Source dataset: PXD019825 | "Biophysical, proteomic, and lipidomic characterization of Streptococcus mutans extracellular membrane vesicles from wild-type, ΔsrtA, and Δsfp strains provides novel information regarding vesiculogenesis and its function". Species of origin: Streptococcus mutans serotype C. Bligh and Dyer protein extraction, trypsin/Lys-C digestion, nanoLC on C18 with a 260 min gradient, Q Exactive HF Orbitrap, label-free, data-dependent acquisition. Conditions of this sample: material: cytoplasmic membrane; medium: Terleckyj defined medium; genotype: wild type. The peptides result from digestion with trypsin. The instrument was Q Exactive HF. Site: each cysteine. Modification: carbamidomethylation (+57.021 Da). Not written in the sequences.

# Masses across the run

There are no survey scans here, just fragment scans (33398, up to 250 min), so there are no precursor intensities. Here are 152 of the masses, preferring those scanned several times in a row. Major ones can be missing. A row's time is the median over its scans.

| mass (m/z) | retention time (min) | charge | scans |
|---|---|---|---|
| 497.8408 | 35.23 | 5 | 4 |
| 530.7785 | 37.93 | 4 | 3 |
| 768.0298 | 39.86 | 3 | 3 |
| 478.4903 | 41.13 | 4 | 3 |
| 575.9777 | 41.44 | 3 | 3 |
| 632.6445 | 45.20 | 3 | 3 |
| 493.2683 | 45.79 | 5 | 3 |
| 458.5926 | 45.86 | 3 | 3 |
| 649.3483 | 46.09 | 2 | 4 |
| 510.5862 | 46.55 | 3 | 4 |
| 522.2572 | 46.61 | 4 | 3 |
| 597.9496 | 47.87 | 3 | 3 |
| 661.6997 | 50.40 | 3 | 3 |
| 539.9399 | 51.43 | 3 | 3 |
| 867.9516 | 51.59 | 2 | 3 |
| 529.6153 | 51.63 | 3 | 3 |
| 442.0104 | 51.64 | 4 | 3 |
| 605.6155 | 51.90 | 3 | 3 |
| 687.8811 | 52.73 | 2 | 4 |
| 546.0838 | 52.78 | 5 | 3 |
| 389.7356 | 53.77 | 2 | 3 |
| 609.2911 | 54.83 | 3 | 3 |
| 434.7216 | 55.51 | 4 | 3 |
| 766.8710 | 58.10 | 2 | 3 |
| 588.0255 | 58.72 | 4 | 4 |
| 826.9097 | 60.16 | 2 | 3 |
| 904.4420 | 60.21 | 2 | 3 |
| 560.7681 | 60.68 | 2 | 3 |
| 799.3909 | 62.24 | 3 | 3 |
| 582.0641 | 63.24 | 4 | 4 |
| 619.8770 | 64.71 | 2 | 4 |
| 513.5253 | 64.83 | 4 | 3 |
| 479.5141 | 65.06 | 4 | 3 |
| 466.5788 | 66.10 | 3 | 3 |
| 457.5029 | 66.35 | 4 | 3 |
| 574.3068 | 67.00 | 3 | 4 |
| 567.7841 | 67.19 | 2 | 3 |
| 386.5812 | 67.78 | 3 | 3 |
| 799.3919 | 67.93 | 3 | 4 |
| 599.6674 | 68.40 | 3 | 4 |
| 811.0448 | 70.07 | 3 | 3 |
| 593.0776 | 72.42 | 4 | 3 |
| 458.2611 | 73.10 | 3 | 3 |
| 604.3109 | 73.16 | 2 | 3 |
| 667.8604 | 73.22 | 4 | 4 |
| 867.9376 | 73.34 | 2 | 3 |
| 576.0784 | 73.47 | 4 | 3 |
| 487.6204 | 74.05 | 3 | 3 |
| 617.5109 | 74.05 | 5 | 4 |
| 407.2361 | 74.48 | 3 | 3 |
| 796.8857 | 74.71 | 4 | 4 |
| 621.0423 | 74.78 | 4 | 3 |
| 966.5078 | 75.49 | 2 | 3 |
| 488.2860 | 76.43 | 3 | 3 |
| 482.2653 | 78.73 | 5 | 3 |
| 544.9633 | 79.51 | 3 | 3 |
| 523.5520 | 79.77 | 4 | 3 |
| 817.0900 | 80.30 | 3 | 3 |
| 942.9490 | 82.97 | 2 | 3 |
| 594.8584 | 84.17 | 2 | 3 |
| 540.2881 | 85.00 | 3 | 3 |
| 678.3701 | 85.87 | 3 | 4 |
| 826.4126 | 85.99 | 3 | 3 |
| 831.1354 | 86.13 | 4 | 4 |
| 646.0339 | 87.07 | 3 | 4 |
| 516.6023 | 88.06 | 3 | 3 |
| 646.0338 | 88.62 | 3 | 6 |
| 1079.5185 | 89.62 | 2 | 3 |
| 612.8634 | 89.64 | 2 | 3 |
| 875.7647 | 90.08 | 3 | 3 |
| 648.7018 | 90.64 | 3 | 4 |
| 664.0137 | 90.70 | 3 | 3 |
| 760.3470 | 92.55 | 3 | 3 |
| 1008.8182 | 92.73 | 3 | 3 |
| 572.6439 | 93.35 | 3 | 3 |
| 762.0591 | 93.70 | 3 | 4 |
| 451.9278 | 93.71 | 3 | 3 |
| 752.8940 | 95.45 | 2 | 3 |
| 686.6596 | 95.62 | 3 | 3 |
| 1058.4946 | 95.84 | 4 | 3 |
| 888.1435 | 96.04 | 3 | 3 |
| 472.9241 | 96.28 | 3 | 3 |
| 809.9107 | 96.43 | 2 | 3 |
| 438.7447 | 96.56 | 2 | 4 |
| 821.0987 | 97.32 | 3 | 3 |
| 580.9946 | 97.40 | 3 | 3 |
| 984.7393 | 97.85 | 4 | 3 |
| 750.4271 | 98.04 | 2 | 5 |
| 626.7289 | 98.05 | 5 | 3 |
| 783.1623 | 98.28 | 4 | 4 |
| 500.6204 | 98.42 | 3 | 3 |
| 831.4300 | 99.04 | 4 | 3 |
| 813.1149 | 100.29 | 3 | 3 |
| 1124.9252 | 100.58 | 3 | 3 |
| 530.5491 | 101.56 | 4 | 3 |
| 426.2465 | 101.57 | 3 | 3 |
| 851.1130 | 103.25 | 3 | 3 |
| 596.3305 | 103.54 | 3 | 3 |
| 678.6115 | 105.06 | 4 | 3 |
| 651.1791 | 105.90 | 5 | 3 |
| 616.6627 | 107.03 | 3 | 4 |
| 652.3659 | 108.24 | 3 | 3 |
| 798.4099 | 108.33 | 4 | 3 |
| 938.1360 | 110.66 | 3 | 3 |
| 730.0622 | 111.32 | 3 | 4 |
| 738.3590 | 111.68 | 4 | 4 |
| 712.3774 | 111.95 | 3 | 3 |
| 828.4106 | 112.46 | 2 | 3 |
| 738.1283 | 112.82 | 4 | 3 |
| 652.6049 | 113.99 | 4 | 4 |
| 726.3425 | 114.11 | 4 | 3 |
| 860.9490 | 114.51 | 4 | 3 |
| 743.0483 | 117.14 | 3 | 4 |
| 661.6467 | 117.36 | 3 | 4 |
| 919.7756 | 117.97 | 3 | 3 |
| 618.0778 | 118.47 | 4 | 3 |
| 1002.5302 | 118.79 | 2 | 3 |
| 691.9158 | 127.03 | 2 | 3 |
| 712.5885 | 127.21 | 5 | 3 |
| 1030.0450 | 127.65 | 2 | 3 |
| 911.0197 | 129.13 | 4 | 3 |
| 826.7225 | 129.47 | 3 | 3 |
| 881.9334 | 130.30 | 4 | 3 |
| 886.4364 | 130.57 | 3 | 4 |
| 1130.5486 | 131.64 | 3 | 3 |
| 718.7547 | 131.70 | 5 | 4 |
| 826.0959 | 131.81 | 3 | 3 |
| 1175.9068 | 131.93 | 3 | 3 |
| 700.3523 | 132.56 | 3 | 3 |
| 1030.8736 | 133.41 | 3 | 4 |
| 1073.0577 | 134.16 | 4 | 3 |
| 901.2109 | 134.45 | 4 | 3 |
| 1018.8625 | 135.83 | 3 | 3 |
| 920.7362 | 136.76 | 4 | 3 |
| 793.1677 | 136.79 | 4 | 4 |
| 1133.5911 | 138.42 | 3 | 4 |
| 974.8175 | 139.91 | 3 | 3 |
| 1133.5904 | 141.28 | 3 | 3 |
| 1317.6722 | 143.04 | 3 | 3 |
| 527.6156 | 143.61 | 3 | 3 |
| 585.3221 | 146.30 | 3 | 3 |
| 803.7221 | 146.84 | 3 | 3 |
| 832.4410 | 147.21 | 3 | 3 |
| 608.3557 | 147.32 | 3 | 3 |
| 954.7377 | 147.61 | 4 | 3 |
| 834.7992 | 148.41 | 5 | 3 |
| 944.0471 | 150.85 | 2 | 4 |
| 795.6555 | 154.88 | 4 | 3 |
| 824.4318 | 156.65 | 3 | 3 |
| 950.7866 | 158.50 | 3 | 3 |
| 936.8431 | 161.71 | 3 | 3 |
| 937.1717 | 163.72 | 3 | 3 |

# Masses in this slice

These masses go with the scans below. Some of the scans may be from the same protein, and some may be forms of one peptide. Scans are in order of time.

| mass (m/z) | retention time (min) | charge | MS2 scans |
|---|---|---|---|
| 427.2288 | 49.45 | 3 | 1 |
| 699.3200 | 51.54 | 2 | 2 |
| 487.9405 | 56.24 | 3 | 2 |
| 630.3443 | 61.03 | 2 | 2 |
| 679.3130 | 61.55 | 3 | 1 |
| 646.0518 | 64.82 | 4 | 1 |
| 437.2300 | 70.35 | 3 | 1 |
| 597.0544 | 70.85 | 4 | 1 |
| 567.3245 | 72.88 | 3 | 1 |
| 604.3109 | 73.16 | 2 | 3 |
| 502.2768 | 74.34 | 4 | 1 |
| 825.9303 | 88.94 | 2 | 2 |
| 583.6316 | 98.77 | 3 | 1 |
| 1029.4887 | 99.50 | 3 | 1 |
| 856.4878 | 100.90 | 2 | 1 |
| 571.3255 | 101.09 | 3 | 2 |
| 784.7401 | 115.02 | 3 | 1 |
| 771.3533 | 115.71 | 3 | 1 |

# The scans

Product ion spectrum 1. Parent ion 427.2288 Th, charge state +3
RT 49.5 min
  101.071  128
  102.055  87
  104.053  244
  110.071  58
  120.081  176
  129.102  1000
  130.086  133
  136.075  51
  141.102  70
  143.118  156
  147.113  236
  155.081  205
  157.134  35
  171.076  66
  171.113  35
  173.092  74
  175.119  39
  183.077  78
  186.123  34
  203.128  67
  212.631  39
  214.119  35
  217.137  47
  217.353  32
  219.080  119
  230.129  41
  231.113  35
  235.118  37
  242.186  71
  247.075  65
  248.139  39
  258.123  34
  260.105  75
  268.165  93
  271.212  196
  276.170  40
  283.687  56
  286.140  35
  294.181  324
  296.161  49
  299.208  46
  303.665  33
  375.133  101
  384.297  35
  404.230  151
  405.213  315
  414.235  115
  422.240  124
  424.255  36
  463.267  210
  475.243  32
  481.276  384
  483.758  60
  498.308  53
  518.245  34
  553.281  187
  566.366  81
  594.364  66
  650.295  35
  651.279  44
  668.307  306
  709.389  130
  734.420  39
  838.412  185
Explained peaks:
101.071	Imm-Q
102.055	a1
104.053	Imm-M
120.081	Imm-F
129.102	y1-H2O
130.086	y1-NH3
143.118	int(GI-CO)
147.113	y1
171.113	int(GI)
173.092	a2
183.077	b2-H2O
186.123	int(KG)
212.631	b4-H2O 2+
219.080	int(DM-CO)
242.186	int(IK)
247.075	int(DM)
260.105	int(MQ)
276.170	y2-H2O
286.140	int(GID)
294.181	y2
296.161	b3-H2O
299.208	int(IKG)
375.133	int(DMQ)
404.230	y3-H2O
405.213	y3-NH3
414.235	int(KGID)
422.240	y3
424.255	b4-H2O
475.243	y8-NH3 2+
481.276	b5-H2O
483.758	y8 2+
553.281	y4
594.364	b6-H2O
650.295	y5-H2O
651.279	y5-NH3
668.307	y5
709.389	b7-H2O
838.412	y7
Suggested sequence: EAIKGIDMQFK
Estimated confidence: 99%
Competing matches: none in contention
Source protein: Phosphate import ATP-binding protein PstB 2 (pstB2, Q8DU23)

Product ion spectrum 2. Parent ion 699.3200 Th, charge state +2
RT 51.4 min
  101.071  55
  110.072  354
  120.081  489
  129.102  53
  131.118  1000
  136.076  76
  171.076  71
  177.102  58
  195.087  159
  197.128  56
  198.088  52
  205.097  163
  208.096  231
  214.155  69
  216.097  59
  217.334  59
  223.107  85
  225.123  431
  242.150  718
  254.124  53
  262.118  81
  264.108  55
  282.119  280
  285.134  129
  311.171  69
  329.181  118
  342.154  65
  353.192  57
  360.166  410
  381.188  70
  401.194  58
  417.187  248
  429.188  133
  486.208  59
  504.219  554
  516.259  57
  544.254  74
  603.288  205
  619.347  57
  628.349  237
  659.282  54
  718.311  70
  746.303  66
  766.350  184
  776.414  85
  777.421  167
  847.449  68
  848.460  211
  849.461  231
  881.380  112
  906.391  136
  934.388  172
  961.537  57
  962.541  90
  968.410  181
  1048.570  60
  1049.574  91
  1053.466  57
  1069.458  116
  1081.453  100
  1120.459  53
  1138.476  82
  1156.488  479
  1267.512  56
Explained peaks:
101.071	Imm-Q
110.072	Imm-H
120.081	Imm-F
136.076	Imm-Y
195.087	int(GH)
198.088	int(QS-H2O)
205.097	y2-H2O
214.155	a2
216.097	int(QS)
223.107	y2
225.123	b2-NH3
242.150	b2
264.108	int(SGH-H2O)
282.119	int(SGH)
285.134	int(HF)
311.171	b3-H2O
329.181	b3
342.154	y3-H2O
360.166	y3
381.188	int(VSGH)
417.187	y4
429.188	int(SGHF)
486.208	y5-H2O
504.219	y5
603.288	y6
766.350	y7
881.380	y8
968.410	y9
1069.458	y10
1138.476	y11-H2O
1156.488	y11
1267.512	y12-NH3
Suggested sequence: LQSTSDYVSGHFG
Estimated confidence: 99%
Competing matches: none in contention
Source protein: Phosphate import ATP-binding protein PstB 2 (pstB2, Q8DU23)

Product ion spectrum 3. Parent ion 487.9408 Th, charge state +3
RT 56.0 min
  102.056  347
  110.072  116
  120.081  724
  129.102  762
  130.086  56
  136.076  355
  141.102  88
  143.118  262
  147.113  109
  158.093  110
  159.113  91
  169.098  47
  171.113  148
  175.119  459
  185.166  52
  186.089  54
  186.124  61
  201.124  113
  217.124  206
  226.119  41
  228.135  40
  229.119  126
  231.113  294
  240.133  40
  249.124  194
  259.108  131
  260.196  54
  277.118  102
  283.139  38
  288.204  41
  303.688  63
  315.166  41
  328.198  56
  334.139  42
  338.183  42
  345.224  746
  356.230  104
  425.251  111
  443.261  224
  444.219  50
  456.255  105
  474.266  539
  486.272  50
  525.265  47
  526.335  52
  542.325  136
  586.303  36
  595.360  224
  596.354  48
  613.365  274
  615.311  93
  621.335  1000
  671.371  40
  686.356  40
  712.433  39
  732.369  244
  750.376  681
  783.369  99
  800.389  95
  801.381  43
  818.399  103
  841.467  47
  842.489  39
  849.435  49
Explained peaks:
102.056	Imm-E
120.081	Imm-F
141.102	b3-H2O 2+
143.118	a2
158.093	y1-NH3
171.113	b2
175.119	y1
186.124	int(KG)
201.124	int(LS)
228.135	int(GGL)
229.119	int(VE)
249.124	int(EF-CO)
259.108	int(EF-H2O)
277.118	int(EF)
288.204	y2
315.166	int(GGLS)
328.198	y3-NH3
334.139	int(FEG)
345.224	y3
356.230	b4
456.255	y4-H2O
474.266	y4
526.335	b6
595.360	b7-H2O
613.365	b7
621.335	y5
712.433	b8
732.369	y6-H2O
750.376	y6
841.467	b9
849.435	y7
Suggested sequence: AVKGGLSVEFEGLR
Estimated confidence: 99%
Competing matches: none in contention
Source protein: 30S ribosomal protein S1 (rpsA, A0AAX1K3H4)

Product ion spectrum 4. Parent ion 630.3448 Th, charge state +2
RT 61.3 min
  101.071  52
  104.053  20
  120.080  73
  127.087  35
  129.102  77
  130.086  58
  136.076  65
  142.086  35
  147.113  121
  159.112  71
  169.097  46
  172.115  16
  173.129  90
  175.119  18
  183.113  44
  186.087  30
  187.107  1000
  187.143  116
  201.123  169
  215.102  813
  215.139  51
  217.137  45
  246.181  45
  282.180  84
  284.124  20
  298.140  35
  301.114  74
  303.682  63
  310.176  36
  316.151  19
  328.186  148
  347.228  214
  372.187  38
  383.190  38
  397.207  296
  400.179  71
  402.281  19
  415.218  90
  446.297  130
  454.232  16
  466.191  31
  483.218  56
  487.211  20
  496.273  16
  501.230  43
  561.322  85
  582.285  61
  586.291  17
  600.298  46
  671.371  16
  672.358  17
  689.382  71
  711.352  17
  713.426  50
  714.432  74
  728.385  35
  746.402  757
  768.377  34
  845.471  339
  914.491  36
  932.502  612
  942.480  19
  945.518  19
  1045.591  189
Explained peaks:
101.071	Imm-Q
129.102	y1-H2O
130.086	y1-NH3
147.113	y1
173.129	int(LS-CO)
183.113	int(LS-H2O)
186.087	int(GQ)
187.107	a2
201.123	int(LS)
215.102	b2
246.181	y2
298.140	int(DVT-H2O)
301.114	int(GQD)
310.176	b3-H2O
316.151	int(DVT)
328.186	b3
347.228	y3
372.187	int(SVGQ)
397.207	b4-H2O
400.179	int(VGQD)
415.218	b4
446.297	y4
496.273	b5-H2O
561.322	y5
671.371	y6-H2O
672.358	y6-NH3
689.382	y6
746.402	y7
845.471	y8
914.491	y9-H2O
932.502	y9
1045.591	y10
Suggested sequence: DVLSVGQDVTVK
Estimated confidence: 99%
Competing matches: none in contention
Source protein: 30S ribosomal protein S1 (rpsA, A0AAX1K3H4)

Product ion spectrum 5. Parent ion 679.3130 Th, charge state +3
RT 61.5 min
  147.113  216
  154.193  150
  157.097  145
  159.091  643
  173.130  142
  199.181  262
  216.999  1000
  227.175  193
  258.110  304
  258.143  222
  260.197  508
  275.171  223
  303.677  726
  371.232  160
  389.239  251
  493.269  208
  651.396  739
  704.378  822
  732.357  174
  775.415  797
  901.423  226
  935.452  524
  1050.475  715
Explained peaks:
147.113	y1
157.097	int(GV)
199.181	a2
227.175	b2
258.110	int(QE)
260.197	y2
371.232	y3-H2O
389.239	y3
704.378	y6
775.415	y7
935.452	y8
1050.475	y9
Suggested sequence: ILQEEGCGVDCATDVELK
Estimated confidence: 90%
Competing matches: none in contention
Source protein: Diaminopimelate decarboxylase (IGS65_000180, A0AAX1K2E6)

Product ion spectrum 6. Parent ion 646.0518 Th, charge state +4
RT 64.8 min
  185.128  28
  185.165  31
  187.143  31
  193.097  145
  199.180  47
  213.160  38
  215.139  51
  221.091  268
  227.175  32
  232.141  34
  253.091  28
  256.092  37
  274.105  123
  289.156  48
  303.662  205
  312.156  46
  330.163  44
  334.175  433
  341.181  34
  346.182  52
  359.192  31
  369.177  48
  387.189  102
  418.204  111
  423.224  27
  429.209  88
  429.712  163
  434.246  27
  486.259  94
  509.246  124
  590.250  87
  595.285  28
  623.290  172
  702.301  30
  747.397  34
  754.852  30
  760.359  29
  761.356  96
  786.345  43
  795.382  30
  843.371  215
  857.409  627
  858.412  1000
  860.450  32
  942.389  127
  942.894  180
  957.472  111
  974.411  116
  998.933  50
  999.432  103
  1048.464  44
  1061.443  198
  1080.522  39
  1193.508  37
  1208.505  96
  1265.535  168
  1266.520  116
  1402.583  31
Explained peaks:
232.141	y2
256.092	int(GDT-H2O)
274.105	int(GDT)
312.156	int(DTL-H2O)
330.163	int(DTL)
346.182	y3
387.189	int(GDTL)
486.259	b5
509.246	y4
623.290	y5
786.345	y6
795.382	b16-H2O 2+
843.371	y7
942.389	y17 2+
942.894	y17 2+ M+1
974.411	y8
998.933	y18 2+
999.432	y18 2+ M+1
1048.464	y19 2+
1061.443	y9
1208.505	y10
1265.535	y11
1402.583	y12
Suggested sequence: VGDTLVIHDTGAHGFSMGYNYNGR
Estimated confidence: 99%
Competing matches: none in contention
Source protein: Diaminopimelate decarboxylase (IGS65_000180, A0AAX1K2E6)

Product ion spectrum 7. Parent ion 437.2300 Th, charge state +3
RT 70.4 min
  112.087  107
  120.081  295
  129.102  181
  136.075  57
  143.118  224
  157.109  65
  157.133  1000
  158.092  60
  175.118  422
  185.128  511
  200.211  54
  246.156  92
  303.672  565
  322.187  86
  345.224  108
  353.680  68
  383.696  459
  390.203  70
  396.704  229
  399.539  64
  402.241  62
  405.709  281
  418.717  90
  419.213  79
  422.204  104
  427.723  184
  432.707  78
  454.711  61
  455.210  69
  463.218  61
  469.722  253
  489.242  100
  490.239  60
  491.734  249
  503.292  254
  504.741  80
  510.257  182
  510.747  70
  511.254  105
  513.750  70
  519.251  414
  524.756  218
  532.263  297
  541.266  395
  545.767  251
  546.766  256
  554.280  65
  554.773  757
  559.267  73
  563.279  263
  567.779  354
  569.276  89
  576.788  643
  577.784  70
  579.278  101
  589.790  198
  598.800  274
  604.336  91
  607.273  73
Explained peaks:
112.087	Imm-R-NH3
157.109	y1-H2O
157.133	a2
158.092	y1-NH3
175.118	y1
185.128	b2
246.156	y2
345.224	y3
503.292	y5
504.741	y10-H2O 2+
513.750	y10 2+
554.280	y11-H2O 2+
554.773	y11-NH3 2+
563.279	y11 2+
579.278	a6
589.790	y12-H2O 2+
598.800	y12 2+
604.336	y6
607.273	b6
Suggested sequence: LAVGDIVTGTVAR plus a calcium ion in place of two protons (+37.947 Da), site not determined
Estimated confidence: 90%
Competing matches: none in contention
Source protein: 30S ribosomal protein S1 (rpsA, A0AAX1K3H4)

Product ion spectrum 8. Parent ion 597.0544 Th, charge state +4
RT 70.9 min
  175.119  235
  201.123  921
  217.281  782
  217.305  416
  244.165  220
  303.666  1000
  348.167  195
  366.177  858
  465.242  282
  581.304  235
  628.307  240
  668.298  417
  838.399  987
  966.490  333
Explained peaks:
201.123	a2
348.167	b3-H2O
366.177	b3
465.242	b4
628.307	b5
668.298	y5
838.399	y7
966.490	y8
Suggested sequence: DLHVYYGEKEAIKGIDMQFK selected as M+1
Estimated confidence: 90%
Competing matches: none in contention
Source protein: Phosphate import ATP-binding protein PstB 2 (pstB2, Q8DU23)

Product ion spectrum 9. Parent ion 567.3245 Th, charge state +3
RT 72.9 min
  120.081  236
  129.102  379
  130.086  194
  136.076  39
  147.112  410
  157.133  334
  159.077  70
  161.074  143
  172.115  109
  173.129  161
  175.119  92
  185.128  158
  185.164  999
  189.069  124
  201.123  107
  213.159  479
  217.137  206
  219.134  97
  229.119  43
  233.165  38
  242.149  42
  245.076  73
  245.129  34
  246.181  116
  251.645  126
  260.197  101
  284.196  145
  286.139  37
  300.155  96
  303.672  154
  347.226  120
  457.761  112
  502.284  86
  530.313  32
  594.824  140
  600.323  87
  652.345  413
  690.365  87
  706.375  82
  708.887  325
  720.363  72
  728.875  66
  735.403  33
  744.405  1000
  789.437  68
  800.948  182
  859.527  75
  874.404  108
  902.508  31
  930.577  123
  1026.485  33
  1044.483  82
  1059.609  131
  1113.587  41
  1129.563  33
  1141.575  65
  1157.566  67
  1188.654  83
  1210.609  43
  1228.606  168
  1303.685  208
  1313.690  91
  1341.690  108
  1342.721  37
Explained peaks:
129.102	y1-H2O
130.086	y1-NH3
147.112	y1
157.133	int(LA-CO)
173.129	int(SL-CO)
185.128	int(LA)
185.164	a2
201.123	int(SL)
213.159	b2
229.119	int(ID)
245.076	int(DE)
260.197	y2
284.196	b3
300.155	int(AID)
347.226	y3
530.313	y10 2+
652.345	y12 2+
708.887	y13 2+
735.403	y14-H2O 2+
744.405	y14 2+
800.948	y15 2+
859.527	y8
930.577	y9
1059.609	y10
1188.654	y11
1303.685	y12
Suggested sequence: VLAIDEEAGRVSLSLK
Estimated confidence: 99%
Competing matches: none in contention
Source protein: 30S ribosomal protein S1 (rpsA, A0AAX1K3H4)

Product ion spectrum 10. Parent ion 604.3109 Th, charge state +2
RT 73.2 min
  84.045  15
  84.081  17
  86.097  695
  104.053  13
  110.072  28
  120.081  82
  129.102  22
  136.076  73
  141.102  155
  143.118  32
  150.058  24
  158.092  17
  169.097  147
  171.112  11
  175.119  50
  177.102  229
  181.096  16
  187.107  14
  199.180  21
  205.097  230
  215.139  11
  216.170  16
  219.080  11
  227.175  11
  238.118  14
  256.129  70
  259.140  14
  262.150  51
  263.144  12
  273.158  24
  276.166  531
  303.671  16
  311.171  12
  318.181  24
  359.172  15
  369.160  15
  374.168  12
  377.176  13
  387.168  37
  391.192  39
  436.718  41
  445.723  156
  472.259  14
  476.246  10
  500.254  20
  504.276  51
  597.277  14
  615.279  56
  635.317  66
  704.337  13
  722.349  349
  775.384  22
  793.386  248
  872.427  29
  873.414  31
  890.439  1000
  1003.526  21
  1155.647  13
Explained peaks:
86.097	Imm-L/I
104.053	Imm-M
120.081	Imm-F
141.102	int(PA-CO)
158.092	y1-NH3
169.097	int(PA)
175.119	y1
177.102	a2
205.097	b2
219.080	int(SM)
238.118	int(PAS-H2O)
256.129	int(PAS)
259.140	y2-NH3
276.166	y2
318.181	b3
374.168	y3-NH3
387.168	int(PASM)
391.192	y3
436.718	y8-H2O 2+
445.723	y8 2+
500.254	int(PASMI)
504.276	y4
615.279	int(PASMID)
635.317	y5
704.337	b7
722.349	y6
793.386	y7
872.427	y8-H2O
873.414	y8-NH3
890.439	y8
1003.526	y9
Suggested sequence: GFIPASMIDTR
Estimated confidence: 99%
Competing matches: none in contention
Source protein: 30S ribosomal protein S1 (rpsA, A0AAX1K3H4)

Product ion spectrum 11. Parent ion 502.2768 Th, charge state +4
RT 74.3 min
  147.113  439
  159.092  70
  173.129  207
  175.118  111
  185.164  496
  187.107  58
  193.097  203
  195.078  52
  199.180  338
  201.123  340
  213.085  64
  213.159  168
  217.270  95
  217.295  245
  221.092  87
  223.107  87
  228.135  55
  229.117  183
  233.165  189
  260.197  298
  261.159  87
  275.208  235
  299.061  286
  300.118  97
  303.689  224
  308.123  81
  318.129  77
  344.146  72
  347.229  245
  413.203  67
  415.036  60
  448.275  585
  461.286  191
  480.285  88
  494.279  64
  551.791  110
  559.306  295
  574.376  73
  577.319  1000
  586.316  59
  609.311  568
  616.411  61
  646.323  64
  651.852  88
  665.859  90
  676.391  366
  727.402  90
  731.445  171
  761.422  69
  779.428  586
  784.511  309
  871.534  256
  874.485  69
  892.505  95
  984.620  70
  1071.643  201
Explained peaks:
147.113	y1
228.135	b3
260.197	y2
300.118	int(ETS-H2O)
318.129	int(ETS)
344.146	int(LDD)
347.229	y3
448.275	y4
494.279	b9 2+
551.791	b10 2+
559.306	y5-H2O
577.319	y5
609.311	b11 2+
665.859	b12 2+
676.391	y6
727.402	b7
874.485	b8
Suggested sequence: AGVKDKQFLDDIVETSLK
Estimated confidence: 99%
Competing matches: none in contention
Source protein: Phosphate import ATP-binding protein PstB 2 (pstB2, Q8DU23)

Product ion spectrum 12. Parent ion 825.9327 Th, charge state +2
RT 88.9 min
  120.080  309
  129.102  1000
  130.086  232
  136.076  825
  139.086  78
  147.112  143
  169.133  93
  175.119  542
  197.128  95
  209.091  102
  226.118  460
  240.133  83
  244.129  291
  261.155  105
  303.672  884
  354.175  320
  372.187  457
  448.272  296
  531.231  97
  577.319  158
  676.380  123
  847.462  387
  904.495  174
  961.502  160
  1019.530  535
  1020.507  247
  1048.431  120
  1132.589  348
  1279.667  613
Relative to scan 11, the neutral mass is about 355.23 Da lighter. The peaks in common include that scan's y1, y4, y5 and y6.
Explained peaks:
120.080	Imm-F
129.102	y1-H2O
130.086	y1-NH3
147.112	y1
226.118	b2-H2O
244.129	b2
354.175	b3-H2O
372.187	b3
448.272	y4
577.319	y5
676.380	y6
904.495	y8
1019.530	y9
1132.589	y10
1279.667	y11
Suggested sequence: DKQFLDDIVETSLK
Estimated confidence: 99%
Competing matches: none in contention
Source protein: Phosphate import ATP-binding protein PstB 2 (pstB2, Q8DU23)

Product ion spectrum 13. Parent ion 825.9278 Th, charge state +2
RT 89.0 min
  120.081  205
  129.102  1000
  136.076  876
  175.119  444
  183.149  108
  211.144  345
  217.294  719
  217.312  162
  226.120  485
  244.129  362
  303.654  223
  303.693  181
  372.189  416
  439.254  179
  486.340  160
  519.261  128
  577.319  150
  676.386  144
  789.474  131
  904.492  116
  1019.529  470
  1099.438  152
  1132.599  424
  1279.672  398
The same precursor as scan 12 and at about the same time. Recurring here: scan 12's b2, b3, y5, y6, y8, y9, y10 and y11.
Explained peaks:
120.081	Imm-F
129.102	y1-H2O
226.120	b2-H2O
244.129	b2
372.189	b3
519.261	b4
577.319	y5
676.386	y6
789.474	y7
904.492	y8
1019.529	y9
1132.599	y10
1279.672	y11
Suggested sequence: DKQFLDDIVETSLK
Estimated confidence: 90%
Competing matches: none in contention
Source protein: Phosphate import ATP-binding protein PstB 2 (pstB2, Q8DU23)

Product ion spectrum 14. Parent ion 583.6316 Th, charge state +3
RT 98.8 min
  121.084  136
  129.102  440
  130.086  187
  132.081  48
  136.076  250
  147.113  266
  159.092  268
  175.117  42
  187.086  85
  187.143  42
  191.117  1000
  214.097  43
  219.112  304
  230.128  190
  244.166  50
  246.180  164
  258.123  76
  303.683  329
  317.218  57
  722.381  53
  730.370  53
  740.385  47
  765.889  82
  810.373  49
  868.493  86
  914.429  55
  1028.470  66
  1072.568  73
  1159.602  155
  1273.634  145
Explained peaks:
129.102	y1-H2O
130.086	y1-NH3
147.113	y1
159.092	Imm-W
191.117	a2
219.112	b2
230.128	int(AW-CO)
246.180	y2
258.123	int(AW)
317.218	y3
722.381	y6-H2O
730.370	y12 2+
740.385	y6
765.889	y13 2+
868.493	y7
1072.568	y9
1159.602	y10
1273.634	y11
Suggested sequence: AFAWNSGFKEFFAVK
Estimated confidence: 99%
Competing matches: none in contention
Source protein: Diaminopimelate decarboxylase (IGS65_000180, A0AAX1K2E6)

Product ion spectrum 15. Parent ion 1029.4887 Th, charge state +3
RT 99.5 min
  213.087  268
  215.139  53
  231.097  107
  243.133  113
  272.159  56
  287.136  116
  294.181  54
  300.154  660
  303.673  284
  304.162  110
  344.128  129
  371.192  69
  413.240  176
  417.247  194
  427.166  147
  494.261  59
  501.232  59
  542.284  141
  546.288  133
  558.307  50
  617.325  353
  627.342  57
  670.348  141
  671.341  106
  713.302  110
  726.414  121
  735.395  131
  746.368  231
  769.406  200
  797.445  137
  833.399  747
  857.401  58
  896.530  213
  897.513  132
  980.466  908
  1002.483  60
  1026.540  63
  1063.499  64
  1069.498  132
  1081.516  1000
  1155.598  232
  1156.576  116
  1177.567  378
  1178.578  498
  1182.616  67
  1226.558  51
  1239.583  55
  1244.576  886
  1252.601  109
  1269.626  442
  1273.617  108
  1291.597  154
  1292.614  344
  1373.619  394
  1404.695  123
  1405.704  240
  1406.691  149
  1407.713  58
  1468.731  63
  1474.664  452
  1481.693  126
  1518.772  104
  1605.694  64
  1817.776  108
Explained peaks:
304.162	y5 2+
670.348	b6
769.406	y13 2+
833.399	y7-NH3
1178.578	y10-H2O
Suggested sequence: ILQEEGCGVDCATDVELKM[Oxidation]ADKLGFDR selected as M+1
Estimated confidence: 50%
Competing matches: none in contention
Source protein: Diaminopimelate decarboxylase (IGS65_000180, A0AAX1K2E6), if the peptide is right

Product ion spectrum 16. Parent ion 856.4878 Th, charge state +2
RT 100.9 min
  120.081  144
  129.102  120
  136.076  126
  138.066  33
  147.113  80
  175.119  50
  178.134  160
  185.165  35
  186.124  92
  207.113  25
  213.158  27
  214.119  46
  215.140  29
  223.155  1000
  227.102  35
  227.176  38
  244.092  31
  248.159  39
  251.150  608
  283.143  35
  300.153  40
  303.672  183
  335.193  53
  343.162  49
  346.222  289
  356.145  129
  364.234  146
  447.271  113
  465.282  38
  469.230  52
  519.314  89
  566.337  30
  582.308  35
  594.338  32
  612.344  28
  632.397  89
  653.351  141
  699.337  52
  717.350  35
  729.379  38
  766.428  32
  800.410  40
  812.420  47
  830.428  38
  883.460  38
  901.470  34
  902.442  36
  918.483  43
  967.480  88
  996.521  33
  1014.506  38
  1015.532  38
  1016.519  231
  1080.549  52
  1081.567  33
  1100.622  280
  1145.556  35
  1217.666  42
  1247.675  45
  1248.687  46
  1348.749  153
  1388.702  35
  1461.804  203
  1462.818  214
Explained peaks:
120.081	Imm-F
129.102	y1-H2O
147.113	y1
215.140	int(IT)
223.155	a2
227.102	int(PE)
227.176	int(II)
248.159	y2
251.150	b2
335.193	y3
346.222	b3-H2O
356.145	int(PEE)
364.234	b3
447.271	b4-H2O
465.282	b4
469.230	int(PEEI)
519.314	y5
594.338	b5-H2O
612.344	b5
632.397	y6
653.351	int(PEEILA)
967.480	b8
1100.622	y10
1247.675	y11
1248.687	y11 M+1
1348.749	y12
1461.804	y13
1462.818	y13 M+1
Suggested sequence: HIITFPEEILALSTK
Estimated confidence: 99%
Competing matches: none in contention
Source protein: Phosphate import ATP-binding protein PstB 2 (pstB2, Q8DU23)

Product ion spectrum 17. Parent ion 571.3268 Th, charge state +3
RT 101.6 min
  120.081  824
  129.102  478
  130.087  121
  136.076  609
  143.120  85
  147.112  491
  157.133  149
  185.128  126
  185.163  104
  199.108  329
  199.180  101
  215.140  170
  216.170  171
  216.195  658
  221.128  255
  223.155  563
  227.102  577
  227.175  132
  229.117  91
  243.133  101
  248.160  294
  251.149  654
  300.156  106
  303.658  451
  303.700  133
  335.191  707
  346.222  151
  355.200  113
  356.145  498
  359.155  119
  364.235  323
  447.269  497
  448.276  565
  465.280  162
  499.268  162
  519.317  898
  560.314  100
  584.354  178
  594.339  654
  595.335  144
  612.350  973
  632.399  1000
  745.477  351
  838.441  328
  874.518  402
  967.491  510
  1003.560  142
The same neutral mass as scan 16, in a different charge state. Shared peaks include scan 16's b4, b5, b8, y1, y2, y3, y5 and y6.
Explained peaks:
120.081	Imm-F
129.102	y1-H2O
130.087	y1-NH3
147.112	y1
157.133	int(LA-CO)
185.128	int(LA)
199.108	int(PE-CO)
199.180	int(II-CO)
215.140	int(IT)
223.155	a2
227.102	int(PE)
227.175	int(II)
243.133	int(EI)
248.160	y2
251.149	b2
335.191	y3
346.222	b3-H2O
355.200	b6 2+
356.145	int(PEE)
364.235	b3
447.269	b4-H2O
448.276	y4
465.280	b4
519.317	y5
584.354	a5
594.339	b5-H2O
612.350	b5
632.399	y6
745.477	y7
838.441	b7
874.518	y8
967.491	b8
1003.560	y9
Suggested sequence: HIITFPEEILALSTK
Estimated confidence: 99%
Competing matches: none in contention
Source protein: Phosphate import ATP-binding protein PstB 2 (pstB2, Q8DU23)

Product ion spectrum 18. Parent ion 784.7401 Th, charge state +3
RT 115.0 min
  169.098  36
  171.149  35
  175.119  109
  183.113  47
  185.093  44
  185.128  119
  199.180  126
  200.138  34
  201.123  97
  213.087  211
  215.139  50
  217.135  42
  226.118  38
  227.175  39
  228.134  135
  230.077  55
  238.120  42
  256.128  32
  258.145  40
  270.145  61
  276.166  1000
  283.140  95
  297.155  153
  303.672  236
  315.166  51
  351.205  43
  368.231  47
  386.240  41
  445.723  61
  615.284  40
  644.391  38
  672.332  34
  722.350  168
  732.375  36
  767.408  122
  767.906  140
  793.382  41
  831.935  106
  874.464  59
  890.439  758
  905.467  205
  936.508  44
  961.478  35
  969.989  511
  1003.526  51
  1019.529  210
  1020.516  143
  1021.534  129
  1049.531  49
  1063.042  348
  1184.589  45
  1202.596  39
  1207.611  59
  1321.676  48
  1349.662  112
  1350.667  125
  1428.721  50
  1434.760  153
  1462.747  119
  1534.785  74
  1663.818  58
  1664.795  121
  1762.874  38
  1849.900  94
Against scan 10, this peptide measures about 1144.59 Da heavier. The peaks in common include scan 10's y1, y2, y6, y7, y8, y8 2+ and y9. Moved by the same mass: that scan's b3 to 1462.747 (b14 here).
Explained peaks:
169.098	int(PA)
175.119	y1
183.113	int(LS-H2O)
200.138	a3
201.123	int(LS)
228.134	b3
238.120	int(PAS-H2O)
256.128	int(PAS)
258.145	int(GLS)
276.166	y2
297.155	b4-H2O
315.166	b4
445.723	y8 2+
615.284	int(PASMID)
672.332	b7-H2O
722.350	y6
767.408	y14 2+
767.906	y14 2+ M+1
793.382	y7
831.935	y15 2+
890.439	y8
905.467	y16 2+
961.478	y17-NH3 2+
969.989	y17 2+
1003.526	y9
1019.529	y18 2+
1063.042	y19 2+
1184.589	b12-H2O
1202.596	b12
1207.611	y11
1462.747	b14
Suggested sequence: GGLSVEFEGLRGFIPASMIDTR
Estimated confidence: 99%
Competing matches: none in contention
Source protein: 30S ribosomal protein S1 (rpsA, A0AAX1K3H4)

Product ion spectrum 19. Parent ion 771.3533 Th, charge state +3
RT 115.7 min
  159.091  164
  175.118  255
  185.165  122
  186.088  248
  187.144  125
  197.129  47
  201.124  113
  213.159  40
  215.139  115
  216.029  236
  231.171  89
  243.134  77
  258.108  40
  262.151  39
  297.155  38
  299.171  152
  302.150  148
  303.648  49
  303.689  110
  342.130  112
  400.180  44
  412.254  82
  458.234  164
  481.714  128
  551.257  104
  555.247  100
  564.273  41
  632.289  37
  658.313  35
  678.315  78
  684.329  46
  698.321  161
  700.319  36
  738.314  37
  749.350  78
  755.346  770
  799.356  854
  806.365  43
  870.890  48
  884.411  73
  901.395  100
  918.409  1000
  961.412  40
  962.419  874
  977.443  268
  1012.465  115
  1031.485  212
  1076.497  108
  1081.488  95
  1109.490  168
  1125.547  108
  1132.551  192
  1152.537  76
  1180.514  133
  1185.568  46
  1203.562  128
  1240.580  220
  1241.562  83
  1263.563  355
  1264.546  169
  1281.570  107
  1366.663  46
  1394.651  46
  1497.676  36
Explained peaks:
175.118	y1
187.144	int(TL-CO)
197.129	int(TL-H2O)
215.139	int(TL)
342.130	int(PED)
400.180	b7 2+
458.234	b4
481.714	b8 2+
551.257	y4
555.247	b9 2+
632.289	b11-H2O 2+
684.329	b6
698.321	y5
738.314	y6-NH3
755.346	y6
799.356	b7
806.365	y13-NH3 2+
870.890	y14-NH3 2+
901.395	y7-NH3
918.409	y7
962.419	b8
1031.485	y8
1081.488	a9
1109.490	b9
1132.551	y9
1180.514	b10
1185.568	y10-H2O
1203.562	y10
1263.563	b11-H2O
1264.546	b11-NH3
1281.570	b11
1366.663	a12
1394.651	b12
Suggested sequence: RAETPEDYFATLYGFNFDR
Estimated confidence: 90%
Competing matches: none in contention
Source protein: Diaminopimelate decarboxylase (IGS65_000180, A0AAX1K2E6)

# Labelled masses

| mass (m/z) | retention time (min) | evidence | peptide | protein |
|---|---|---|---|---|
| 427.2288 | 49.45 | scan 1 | EAIKGIDMQFK | pstB2 |
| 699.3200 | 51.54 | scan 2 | LQSTSDYVSGHFG | pstB2 |
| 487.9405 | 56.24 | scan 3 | AVKGGLSVEFEGLR | rpsA |
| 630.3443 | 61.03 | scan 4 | DVLSVGQDVTVK | rpsA |
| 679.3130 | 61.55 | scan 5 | ILQEEGCGVDCATDVELK | Diaminopimelate decarboxylase (A0AAX1K2E6) |
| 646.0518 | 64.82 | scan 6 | VGDTLVIHDTGAHGFSMGYNYNGR | Diaminopimelate decarboxylase (A0AAX1K2E6) |
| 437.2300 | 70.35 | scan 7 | LAVGDIVTGTVAR + a calcium ion in place of two protons (+37.947 Da) (site open) | rpsA |
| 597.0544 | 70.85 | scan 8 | DLHVYYGEKEAIKGIDMQFK selected as M+1 | pstB2 |
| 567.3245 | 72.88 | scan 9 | VLAIDEEAGRVSLSLK | rpsA |
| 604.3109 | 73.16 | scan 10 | GFIPASMIDTR | rpsA |
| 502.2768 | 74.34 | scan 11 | AGVKDKQFLDDIVETSLK | pstB2 |
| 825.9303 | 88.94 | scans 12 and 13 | DKQFLDDIVETSLK | pstB2 |
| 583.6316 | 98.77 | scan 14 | AFAWNSGFKEFFAVK | Diaminopimelate decarboxylase (A0AAX1K2E6) |
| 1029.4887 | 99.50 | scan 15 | ILQEEGCGVDCATDVELKM[Oxidation]ADKLGFDR selected as M+1 (only a guess) | Diaminopimelate decarboxylase (A0AAX1K2E6), if the peptide is right |
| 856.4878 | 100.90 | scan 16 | HIITFPEEILALSTK | pstB2 |
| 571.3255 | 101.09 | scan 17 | HIITFPEEILALSTK | pstB2 |
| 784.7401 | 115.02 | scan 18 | GGLSVEFEGLRGFIPASMIDTR | rpsA |
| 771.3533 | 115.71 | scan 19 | RAETPEDYFATLYGFNFDR | Diaminopimelate decarboxylase (A0AAX1K2E6) |

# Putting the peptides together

- Scans 1, 2, 8, 11, 12, 13, 16 and 17: 6 peptides of Phosphate import ATP-binding protein PstB 2 (pstB2, Q8DU23). These scans cover residues 10-44, 128-145 and 255-267 of its 267 residues.
- Scans 3, 4, 7, 9, 10 and 18: 6 peptides of 30S ribosomal protein S1 (rpsA, A0AAX1K3H4). These scans cover residues 117-141, 191-203, 247-262 and 321-332 of its 399 residues.
- Scans 5, 6, 14 and 19: 4 peptides of Diaminopimelate decarboxylase (IGS65_000180, A0AAX1K2E6). These scans cover residues 40-54, 64-81, 356-379 and 398-416 of its 416 residues. Scan 15 may belong here too.